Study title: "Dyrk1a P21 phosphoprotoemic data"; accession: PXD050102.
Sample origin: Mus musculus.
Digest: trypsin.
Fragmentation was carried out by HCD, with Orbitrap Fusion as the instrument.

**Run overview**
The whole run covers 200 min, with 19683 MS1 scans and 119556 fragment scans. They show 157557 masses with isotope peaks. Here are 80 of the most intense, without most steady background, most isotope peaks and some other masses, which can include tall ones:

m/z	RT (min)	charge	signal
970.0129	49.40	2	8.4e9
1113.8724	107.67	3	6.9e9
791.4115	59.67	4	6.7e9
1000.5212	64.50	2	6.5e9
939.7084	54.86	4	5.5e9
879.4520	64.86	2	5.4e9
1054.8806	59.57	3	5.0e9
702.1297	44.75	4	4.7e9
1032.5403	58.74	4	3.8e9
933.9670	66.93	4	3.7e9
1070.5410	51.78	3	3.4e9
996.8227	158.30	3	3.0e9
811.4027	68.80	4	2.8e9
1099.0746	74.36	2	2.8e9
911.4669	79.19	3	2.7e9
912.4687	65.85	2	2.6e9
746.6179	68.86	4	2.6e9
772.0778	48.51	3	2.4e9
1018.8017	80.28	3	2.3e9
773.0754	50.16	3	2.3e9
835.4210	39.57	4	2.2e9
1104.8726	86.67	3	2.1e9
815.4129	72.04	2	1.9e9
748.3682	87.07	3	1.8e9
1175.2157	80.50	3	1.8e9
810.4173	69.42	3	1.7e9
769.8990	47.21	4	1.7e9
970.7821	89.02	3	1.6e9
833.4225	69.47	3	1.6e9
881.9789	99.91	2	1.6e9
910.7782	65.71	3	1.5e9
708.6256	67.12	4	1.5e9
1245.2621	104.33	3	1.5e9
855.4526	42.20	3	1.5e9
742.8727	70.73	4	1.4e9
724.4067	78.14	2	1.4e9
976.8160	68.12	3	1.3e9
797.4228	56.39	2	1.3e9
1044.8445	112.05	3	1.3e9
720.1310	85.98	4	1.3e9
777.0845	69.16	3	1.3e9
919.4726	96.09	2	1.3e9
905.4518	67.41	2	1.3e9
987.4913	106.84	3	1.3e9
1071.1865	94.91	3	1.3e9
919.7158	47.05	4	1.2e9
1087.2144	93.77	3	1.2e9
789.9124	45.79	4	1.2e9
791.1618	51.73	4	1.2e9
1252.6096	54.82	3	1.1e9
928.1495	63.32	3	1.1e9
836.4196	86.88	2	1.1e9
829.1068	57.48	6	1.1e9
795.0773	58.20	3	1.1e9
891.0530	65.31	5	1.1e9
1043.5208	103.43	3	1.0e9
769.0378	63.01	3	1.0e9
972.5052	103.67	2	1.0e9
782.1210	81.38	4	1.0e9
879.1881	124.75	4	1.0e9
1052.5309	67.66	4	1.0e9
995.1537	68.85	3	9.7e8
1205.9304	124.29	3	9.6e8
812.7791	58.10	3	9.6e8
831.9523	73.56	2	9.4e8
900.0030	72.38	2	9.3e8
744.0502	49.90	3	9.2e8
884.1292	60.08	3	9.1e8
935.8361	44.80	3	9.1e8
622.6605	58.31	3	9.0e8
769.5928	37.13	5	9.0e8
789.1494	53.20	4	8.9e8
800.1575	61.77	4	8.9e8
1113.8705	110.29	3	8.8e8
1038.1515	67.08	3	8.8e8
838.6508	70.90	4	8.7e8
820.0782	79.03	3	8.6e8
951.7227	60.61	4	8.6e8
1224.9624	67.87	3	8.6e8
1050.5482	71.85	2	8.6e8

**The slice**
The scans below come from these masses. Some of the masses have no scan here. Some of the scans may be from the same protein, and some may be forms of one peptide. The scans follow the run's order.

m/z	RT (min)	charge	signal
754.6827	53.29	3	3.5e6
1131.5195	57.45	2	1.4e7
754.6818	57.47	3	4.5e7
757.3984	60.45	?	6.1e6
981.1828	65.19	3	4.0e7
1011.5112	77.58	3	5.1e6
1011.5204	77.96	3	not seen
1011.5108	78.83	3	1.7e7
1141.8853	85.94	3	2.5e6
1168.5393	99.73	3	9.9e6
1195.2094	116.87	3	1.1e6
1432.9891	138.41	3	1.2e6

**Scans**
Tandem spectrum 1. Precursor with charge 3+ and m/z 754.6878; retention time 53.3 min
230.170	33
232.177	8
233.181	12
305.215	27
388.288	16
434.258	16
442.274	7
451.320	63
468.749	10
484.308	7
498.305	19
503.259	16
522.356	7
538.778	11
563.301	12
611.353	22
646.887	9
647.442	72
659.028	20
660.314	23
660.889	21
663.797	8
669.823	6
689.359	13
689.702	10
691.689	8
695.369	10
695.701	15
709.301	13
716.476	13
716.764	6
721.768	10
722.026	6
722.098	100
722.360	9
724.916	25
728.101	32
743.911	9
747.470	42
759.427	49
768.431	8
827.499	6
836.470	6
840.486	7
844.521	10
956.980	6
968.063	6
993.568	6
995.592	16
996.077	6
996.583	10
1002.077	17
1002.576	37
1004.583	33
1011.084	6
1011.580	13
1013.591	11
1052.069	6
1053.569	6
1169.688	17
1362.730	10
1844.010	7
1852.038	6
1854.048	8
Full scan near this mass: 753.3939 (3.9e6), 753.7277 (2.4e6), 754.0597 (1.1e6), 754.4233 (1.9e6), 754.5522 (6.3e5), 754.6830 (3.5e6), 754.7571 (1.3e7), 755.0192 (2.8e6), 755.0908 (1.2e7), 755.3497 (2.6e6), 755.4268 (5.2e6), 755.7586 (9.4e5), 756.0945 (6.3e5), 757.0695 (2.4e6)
Peak identities:
tag ion: 305.22
y1: 451.32
b5++: 468.75
b6-H3PO4++: 503.26
y2: 522.36
b7-H3PO4++: 538.78
b9-H3PO4++: 709.30
precursor-H3PO4+++: 722.03
precursor-H3PO4+++ isotope: 722.36
y5: 747.47
Plausible peptides: {"[TMTpro]-LC[Carbamidomethyl]SRDS[Phospho]AC[Carbamidomethyl]T[Phospho]PGAAK[TMTpro]": 0.85}
From: Potassium/sodium hyperpolarization-activated cyclic nucleotide-gated channel 2 (Hcn2, O88703)

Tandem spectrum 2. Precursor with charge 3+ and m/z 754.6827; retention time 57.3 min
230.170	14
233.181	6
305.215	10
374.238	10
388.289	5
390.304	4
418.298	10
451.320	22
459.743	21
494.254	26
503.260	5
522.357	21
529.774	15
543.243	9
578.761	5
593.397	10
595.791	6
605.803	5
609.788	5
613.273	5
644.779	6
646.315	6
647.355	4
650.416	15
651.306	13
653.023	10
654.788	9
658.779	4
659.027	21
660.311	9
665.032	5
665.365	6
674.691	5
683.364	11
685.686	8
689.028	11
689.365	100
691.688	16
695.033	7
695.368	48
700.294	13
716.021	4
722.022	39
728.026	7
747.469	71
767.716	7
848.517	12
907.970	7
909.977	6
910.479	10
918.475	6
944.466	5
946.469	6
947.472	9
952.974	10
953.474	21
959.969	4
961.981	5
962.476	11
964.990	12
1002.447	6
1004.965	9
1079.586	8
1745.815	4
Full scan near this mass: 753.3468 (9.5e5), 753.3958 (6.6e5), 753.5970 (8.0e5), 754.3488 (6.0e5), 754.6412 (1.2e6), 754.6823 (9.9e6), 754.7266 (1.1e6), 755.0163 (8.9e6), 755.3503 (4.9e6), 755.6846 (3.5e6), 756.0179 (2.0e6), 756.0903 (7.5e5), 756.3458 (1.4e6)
Same precursor as scan 1, but 4 min later. A modification may sit on another residue here, which would move the fragments between the two sites. Shared peaks include that scan's y1, y2 and y5.
Peak identities:
tag ion: 305.22
y5++: 374.24
a1: 390.30
b1: 418.30
y1: 451.32
b5-H3PO4++: 459.74
y2: 522.36
b6-H3PO4++: 543.24
b7-H3PO4++: 578.76
y3: 593.40
b3-H3PO4: 647.36
y4: 650.42
b8-H3PO4++: 658.78
precursor-H3PO4+++: 722.02
y5: 747.47
y6: 848.52
b5-H3PO4: 918.48
y8: 1079.59
Plausible peptides: {"[TMTpro]-LC[Carbamidomethyl]S[Phospho]RDS[Phospho]AC[Carbamidomethyl]TPGAAK[TMTpro]": 0.99}
From: Potassium/sodium hyperpolarization-activated cyclic nucleotide-gated channel 2 (Hcn2, O88703)

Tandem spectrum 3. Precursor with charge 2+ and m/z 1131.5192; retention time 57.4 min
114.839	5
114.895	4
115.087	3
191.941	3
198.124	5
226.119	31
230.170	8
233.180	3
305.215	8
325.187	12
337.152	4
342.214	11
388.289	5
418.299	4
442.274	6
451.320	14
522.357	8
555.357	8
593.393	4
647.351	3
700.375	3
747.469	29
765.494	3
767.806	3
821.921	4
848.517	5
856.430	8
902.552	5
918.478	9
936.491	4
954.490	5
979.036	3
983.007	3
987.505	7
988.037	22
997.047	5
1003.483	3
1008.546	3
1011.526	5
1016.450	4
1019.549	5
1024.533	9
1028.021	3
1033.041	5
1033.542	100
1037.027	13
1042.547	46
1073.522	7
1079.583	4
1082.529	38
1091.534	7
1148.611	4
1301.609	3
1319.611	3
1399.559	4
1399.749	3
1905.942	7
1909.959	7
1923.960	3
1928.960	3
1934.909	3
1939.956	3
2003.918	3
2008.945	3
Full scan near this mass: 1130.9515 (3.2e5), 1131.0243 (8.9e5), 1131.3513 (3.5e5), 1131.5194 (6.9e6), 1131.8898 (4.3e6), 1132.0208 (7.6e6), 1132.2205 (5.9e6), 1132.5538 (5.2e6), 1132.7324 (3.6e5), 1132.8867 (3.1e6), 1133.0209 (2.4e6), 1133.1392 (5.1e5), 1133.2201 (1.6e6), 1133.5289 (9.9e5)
The same neutral mass as scan 2, at another charge and at about the same time. Shared peaks include that scan's b1, y1, y2, y3, y5, y6 and y8.
Peak identities:
int(PGA): 226.12
tag ion: 305.22
b1: 418.30
y1: 451.32
y2: 522.36
y3: 593.39
b3-H3PO4: 647.35
y5: 747.47
y6: 848.52
b5-H3PO4: 918.48
y7: 1008.55
b5: 1016.45
y8: 1079.58
precursor-H3PO4++: 1082.53
y9-H3PO4: 1148.61
Plausible peptides: {"[TMTpro]-LC[Carbamidomethyl]S[Phospho]RDS[Phospho]AC[Carbamidomethyl]TPGAAK[TMTpro]": 0.99}
From: Potassium/sodium hyperpolarization-activated cyclic nucleotide-gated channel 2 (Hcn2, O88703)

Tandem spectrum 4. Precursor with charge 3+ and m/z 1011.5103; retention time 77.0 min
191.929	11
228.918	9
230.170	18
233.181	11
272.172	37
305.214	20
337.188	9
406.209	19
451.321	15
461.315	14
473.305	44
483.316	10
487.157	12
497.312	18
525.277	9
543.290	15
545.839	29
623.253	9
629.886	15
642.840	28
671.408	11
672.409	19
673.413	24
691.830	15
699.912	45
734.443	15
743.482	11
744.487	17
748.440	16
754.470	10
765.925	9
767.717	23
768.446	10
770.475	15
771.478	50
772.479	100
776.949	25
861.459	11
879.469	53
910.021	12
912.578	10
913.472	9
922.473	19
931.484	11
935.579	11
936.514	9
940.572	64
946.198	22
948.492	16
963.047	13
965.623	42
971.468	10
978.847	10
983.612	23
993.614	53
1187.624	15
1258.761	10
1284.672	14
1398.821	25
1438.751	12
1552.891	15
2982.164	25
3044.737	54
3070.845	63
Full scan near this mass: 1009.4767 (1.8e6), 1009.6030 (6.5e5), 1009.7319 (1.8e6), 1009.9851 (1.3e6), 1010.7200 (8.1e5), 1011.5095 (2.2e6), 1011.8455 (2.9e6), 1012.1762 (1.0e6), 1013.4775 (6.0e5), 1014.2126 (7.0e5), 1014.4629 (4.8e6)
Peak identities:
y2: 272.17
tag ion: 305.21
int(PPAA): 337.19
b1: 461.32
b7++: 497.31
y5-H2O: 525.28
y5: 543.29
b8++: 545.84
b10++: 629.89
y14-H3PO4++: 642.84
y14++: 691.83
b12-H3PO4++: 699.91
b13-H3PO4++: 748.44
b14-H3PO4++: 776.95
y9-H2O: 861.46
y9: 879.47
y10-H3PO4: 948.49
a7: 965.62
y21-H3PO4++: 971.47
precursor-H3PO4+++: 978.85
b7: 993.61
y13-H3PO4: 1187.62
b10: 1258.76
y14-H3PO4: 1284.67
b12-H3PO4: 1398.82
y16-H3PO4: 1438.75
b14-H3PO4: 1552.89
Plausible peptides: {"[TMTpro]-RAPPGPLPPAAS[Phospho]PGPPAAS[Phospho]PPAAPSSPR": 0.85}
From: Potassium/sodium hyperpolarization-activated cyclic nucleotide-gated channel 2 (Hcn2, O88703)

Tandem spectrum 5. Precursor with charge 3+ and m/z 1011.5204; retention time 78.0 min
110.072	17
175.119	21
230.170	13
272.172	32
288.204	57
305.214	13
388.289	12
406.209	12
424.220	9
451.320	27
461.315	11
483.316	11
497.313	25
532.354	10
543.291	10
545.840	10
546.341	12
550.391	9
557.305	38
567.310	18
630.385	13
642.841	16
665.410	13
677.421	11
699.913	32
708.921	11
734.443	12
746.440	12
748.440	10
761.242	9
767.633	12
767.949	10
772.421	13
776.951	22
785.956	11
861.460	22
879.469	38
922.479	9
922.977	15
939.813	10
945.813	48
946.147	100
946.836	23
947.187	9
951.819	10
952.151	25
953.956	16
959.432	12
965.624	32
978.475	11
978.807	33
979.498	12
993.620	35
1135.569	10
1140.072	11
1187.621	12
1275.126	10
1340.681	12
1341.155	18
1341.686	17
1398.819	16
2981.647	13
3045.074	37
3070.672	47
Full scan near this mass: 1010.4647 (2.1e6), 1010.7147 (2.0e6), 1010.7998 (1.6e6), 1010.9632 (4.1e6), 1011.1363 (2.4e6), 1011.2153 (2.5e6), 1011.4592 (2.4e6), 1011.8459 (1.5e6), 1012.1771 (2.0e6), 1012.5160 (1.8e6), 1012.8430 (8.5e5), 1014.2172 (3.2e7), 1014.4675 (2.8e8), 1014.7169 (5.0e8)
The same precursor as scan 4. The peaks in common include scan 4's b1, b7, b7++, b8++, y2, y5 and y9.
Peak identities:
y1: 175.12
y2: 272.17
tag ion: 305.21
int(PAAPS): 424.22
b1: 461.32
b7++: 497.31
b2: 532.35
y5: 543.29
b8++: 545.84
b8++ isotope: 546.34
y14-H3PO4++: 642.84
b11++: 665.41
b12-H3PO4++: 699.91
b13-H3PO4++: 748.44
b14-H3PO4++: 776.95
y9-H2O: 861.46
y9: 879.47
a7: 965.62
b7: 993.62
y13-H3PO4: 1187.62
y15-H3PO4: 1341.69
b12-H3PO4: 1398.82
Plausible peptides: {"[TMTpro]-RAPPGPLPPAAS[Phospho]PGPPAAS[Phospho]PPAAPSSPR": 0.90}
From: Potassium/sodium hyperpolarization-activated cyclic nucleotide-gated channel 2 (Hcn2, O88703)

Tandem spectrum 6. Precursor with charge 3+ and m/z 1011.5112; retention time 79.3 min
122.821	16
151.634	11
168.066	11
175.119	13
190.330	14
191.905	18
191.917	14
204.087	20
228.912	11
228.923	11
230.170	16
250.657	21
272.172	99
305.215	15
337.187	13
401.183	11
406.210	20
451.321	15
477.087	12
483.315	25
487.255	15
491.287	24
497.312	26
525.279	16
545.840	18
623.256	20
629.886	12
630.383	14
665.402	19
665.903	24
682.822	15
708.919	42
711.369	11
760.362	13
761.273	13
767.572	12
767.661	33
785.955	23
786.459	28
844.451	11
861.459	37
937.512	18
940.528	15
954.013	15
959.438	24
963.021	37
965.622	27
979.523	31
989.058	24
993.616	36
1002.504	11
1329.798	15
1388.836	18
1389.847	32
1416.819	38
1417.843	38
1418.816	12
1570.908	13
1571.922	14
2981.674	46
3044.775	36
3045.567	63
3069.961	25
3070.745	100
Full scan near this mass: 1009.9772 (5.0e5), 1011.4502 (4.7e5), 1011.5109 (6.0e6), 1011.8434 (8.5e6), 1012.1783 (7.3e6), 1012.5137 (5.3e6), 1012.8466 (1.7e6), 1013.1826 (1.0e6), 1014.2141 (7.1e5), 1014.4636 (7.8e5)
The same precursor as scan 4, but 2 min later. A modification may sit on another residue here, which would move the fragments between the two sites. Shared peaks include scan 4's b7, b7++, b8++, b10++ and y2.
Peak identities:
y1: 175.12
y2: 272.17
tag ion: 305.22
int(PPAA): 337.19
b7++: 497.31
y5-H3PO4: 525.28
b8++: 545.84
y5: 623.26
b10++: 629.89
b10++ isotope: 630.38
b11++: 665.40
b11++ isotope: 665.90
y14-H3PO4++: 682.82
b12++: 708.92
b14++: 785.96
b14++ isotope: 786.46
y9-H3PO4: 861.46
y9: 959.44
a7: 965.62
b7: 993.62
b11: 1329.80
a12: 1388.84
b12: 1416.82
b14: 1570.91
b14 isotope: 1571.92
Plausible peptides: {"[TMTpro]-RAPPGPLPPAASPGPPAAS[Phospho]PPAAPSS[Phospho]PR": 0.85}
From: Potassium/sodium hyperpolarization-activated cyclic nucleotide-gated channel 2 (Hcn2, O88703)

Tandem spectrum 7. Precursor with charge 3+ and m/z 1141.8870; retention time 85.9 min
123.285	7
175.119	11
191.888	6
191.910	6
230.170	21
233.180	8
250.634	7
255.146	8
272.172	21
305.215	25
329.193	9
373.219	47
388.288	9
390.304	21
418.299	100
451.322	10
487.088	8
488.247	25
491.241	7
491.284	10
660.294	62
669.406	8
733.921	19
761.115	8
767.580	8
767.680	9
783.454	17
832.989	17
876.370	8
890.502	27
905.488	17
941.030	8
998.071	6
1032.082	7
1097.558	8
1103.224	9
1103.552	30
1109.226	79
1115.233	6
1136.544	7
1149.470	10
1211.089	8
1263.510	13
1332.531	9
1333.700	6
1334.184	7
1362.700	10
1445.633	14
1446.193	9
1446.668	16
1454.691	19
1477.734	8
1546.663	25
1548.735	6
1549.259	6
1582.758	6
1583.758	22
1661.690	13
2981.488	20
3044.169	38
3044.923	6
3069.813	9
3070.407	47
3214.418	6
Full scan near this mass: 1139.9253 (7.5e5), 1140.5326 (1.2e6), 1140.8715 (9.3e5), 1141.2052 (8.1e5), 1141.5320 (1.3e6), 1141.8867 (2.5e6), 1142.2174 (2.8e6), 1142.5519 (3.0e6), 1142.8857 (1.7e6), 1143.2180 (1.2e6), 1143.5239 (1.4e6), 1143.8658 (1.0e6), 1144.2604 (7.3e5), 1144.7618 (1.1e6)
Peak identities:
y1: 175.12
y2-NH3: 255.15
y2: 272.17
tag ion: 305.22
y3: 373.22
a1: 390.30
b1: 418.30
y4: 488.25
y6: 660.29
b7++: 669.41
b8++: 733.92
b9++: 783.45
b10++: 832.99
y8: 876.37
b11++: 890.50
b6: 905.49
b12++: 941.03
b14-H3PO4++: 1032.08
precursor-H3PO4+++: 1109.23
y11: 1149.47
y20-H3PO4++: 1211.09
y12: 1263.51
y13-H3PO4: 1332.53
y25-H3PO4++: 1454.69
y15-H3PO4: 1546.66
y16-H3PO4: 1661.69
Plausible peptides: {"[TMTpro]-LPSSTDK[TMTpro]EVVDTLS[Phospho]NGSETDGDDTPR": 0.99}
From: Trafficking protein particle complex subunit 12 (Trappc12, Q8K2L8)

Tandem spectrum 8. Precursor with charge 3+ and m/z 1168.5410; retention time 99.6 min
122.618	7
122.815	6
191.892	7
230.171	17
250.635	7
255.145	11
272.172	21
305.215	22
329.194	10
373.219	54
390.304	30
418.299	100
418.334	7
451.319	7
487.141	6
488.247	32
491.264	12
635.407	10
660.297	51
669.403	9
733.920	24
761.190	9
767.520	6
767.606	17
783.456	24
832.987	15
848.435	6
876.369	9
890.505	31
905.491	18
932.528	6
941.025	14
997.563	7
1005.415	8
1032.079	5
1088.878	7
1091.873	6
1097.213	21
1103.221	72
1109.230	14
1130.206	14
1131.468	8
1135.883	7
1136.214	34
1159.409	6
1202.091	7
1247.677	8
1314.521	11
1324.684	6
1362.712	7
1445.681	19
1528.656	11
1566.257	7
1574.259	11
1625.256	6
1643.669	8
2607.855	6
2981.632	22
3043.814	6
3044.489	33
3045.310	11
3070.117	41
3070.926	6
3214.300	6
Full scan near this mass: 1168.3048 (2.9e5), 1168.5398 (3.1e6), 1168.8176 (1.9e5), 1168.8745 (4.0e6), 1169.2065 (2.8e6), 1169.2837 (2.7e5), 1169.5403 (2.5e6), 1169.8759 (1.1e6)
Relative to scan 7, the neutral mass is about 79.96 Da heavier. Shared peaks include scan 7's b10++, b11++, b12++, y2, y3, y4, y6 and y8.
Peak identities:
y2-NH3: 255.15
y2: 272.17
tag ion: 305.22
y3: 373.22
a1: 390.30
b1: 418.30
y4: 488.25
y6: 660.30
b7++: 669.40
b8++: 733.92
b9++: 783.46
b10++: 832.99
y8: 876.37
b11++: 890.51
b6: 905.49
b12++: 941.03
b13++: 997.56
y9: 1005.42
b14-H3PO4++: 1032.08
precursor-H3PO4+++: 1135.88
Plausible peptides: {"[TMTpro]-LPSSTDK[TMTpro]EVVDTLS[Phospho]NGS[Phospho]ETDGDDTPR": 0.98}
From: Trafficking protein particle complex subunit 12 (Trappc12, Q8K2L8)

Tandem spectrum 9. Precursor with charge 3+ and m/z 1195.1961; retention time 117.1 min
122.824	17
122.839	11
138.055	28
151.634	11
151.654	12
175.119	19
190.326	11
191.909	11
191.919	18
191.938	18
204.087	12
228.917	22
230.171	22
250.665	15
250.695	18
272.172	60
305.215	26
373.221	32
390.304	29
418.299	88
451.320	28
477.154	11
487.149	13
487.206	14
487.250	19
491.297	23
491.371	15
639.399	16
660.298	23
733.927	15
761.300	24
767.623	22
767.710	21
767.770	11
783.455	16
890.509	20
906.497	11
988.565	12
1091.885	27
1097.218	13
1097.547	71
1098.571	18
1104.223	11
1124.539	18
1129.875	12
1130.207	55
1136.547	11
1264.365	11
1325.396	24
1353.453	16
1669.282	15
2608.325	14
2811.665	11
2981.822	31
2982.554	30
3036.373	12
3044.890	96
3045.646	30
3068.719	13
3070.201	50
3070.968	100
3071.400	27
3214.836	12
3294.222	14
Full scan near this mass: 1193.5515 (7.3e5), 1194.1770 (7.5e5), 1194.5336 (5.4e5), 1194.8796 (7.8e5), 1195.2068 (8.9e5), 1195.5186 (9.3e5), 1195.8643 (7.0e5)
Peak identities:
y1: 175.12
y2: 272.17
tag ion: 305.22
y3: 373.22
a1: 390.30
b1: 418.30
y6: 660.30
b8++: 733.93
b9++: 783.46
b11++: 890.51
b13-H3PO4++: 988.57
Plausible peptides: {"[TMTpro]-LPSSTDK[TMTpro]EVVDT[Phospho]LSNGS[Phospho]ET[Phospho]DGDDTPR": 0.35, "[TMTpro]-LPSSTDK[TMTpro]EVVDT[Phospho]LS[Phospho]NGS[Phospho]ETDGDDTPR": 0.25, "[TMTpro]-LPSSTDK[TMTpro]EVVDT[Phospho]LS[Phospho]NGSET[Phospho]DGDDTPR": 0.20, "[TMTpro]-LPSSTDK[TMTpro]EVVDTLS[Phospho]NGS[Phospho]ET[Phospho]DGDDTPR": 0.05}
The site of the modification is ambiguous.
From: Trafficking protein particle complex subunit 12 (Trappc12, Q8K2L8)

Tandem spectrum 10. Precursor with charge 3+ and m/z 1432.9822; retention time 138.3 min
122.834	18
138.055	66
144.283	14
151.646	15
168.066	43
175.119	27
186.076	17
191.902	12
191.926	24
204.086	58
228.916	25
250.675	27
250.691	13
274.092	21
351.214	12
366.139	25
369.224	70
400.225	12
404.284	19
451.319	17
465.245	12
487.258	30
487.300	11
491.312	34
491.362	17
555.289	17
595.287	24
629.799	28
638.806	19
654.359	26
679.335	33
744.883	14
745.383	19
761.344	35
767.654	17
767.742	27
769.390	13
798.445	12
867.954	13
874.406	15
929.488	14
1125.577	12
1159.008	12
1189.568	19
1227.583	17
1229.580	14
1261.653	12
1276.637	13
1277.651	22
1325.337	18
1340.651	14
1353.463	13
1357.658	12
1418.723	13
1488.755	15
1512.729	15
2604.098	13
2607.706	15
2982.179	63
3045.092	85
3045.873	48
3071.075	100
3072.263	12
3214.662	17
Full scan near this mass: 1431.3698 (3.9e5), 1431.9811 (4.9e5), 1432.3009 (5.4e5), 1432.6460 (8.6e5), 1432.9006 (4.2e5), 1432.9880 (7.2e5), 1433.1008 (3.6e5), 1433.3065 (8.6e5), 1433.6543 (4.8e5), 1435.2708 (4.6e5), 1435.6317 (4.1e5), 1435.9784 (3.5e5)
Peak identities:
y1: 175.12
y3-H2O: 351.21
y3: 369.22
b5++: 465.25
y5: 555.29
b7++: 595.29
b8-H2O++: 629.80
b8++: 638.81
y6: 654.36
b9-H2O++: 679.34
b10++: 744.88
b10++ isotope: 745.38
y7: 769.39
b4: 798.45
b5: 929.49
b7: 1189.57
y11: 1227.58
y12: 1340.65
b9-H2O: 1357.66
b10: 1488.76
y14: 1512.73
Plausible peptides: {"[TMTpro]-LNEHMMESVLISDS[Phospho]PNNSEGDVGDLGC[Carbamidomethyl]LQDVGEPPR as its M+2 isotope": 0.55, "[TMTpro]-LNEHMMESVLIS[Phospho]DSPNNSEGDVGDLGC[Carbamidomethyl]LQDVGEPPR as its M+2 isotope": 0.15, "[TMTpro]-LNEHMMESVLISDSPNNS[Phospho]EGDVGDLGC[Carbamidomethyl]LQDVGEPPR as its M+2 isotope": 0.10}
The site of the modification is ambiguous.
From: Trafficking protein particle complex subunit 12 (Trappc12, Q8K2L8)

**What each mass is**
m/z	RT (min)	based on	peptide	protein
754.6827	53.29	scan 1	[TMTpro]-LC[Carbamidomethyl]SRDS[Phospho]AC[Carbamidomethyl]T[Phospho]PGAAK[TMTpro]	Hcn2
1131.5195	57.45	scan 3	[TMTpro]-LC[Carbamidomethyl]S[Phospho]RDS[Phospho]AC[Carbamidomethyl]TPGAAK[TMTpro]	Hcn2
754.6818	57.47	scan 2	[TMTpro]-LC[Carbamidomethyl]S[Phospho]RDS[Phospho]AC[Carbamidomethyl]TPGAAK[TMTpro]	Hcn2
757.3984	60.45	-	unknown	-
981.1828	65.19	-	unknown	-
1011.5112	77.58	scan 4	[TMTpro]-RAPPGPLPPAAS[Phospho]PGPPAAS[Phospho]PPAAPSSPR	Hcn2
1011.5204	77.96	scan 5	[TMTpro]-RAPPGPLPPAAS[Phospho]PGPPAAS[Phospho]PPAAPSSPR	Hcn2
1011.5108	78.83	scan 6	[TMTpro]-RAPPGPLPPAASPGPPAAS[Phospho]PPAAPSS[Phospho]PR	Hcn2
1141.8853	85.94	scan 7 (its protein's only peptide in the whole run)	[TMTpro]-LPSSTDK[TMTpro]EVVDTLS[Phospho]NGSETDGDDTPR	Trappc12 (rests on one peptide)
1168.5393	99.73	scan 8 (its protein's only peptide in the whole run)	[TMTpro]-LPSSTDK[TMTpro]EVVDTLS[Phospho]NGS[Phospho]ETDGDDTPR	Trappc12 (rests on one peptide)
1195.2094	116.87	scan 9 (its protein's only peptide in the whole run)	[TMTpro]-LPSSTDK[TMTpro]EVVDT[Phospho]LSNGS[Phospho]ET[Phospho]DGDDTPR (site uncertain)	Trappc12 (rests on one peptide)
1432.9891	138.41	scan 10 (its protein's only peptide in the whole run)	[TMTpro]-LNEHMMESVLISDS[Phospho]PNNSEGDVGDLGC[Carbamidomethyl]LQDVGEPPR as its M+2 isotope (site uncertain)	Trappc12 (rests on one peptide)

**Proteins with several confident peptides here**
- Scans 1, 2, 3, 4, 5 and 6: 2 peptides of Potassium/sodium hyperpolarization-activated cyclic nucleotide-gated channel 2 (Hcn2, O88703). These scans cover residues 62-75 and 732-759 of its 863 residues.
- Scans 7, 8, 9 and 10: 2 peptides of Trafficking protein particle complex subunit 12 (Trappc12, Q8K2L8). These scans cover residues 70-105 and 112-137 of its 797 residues.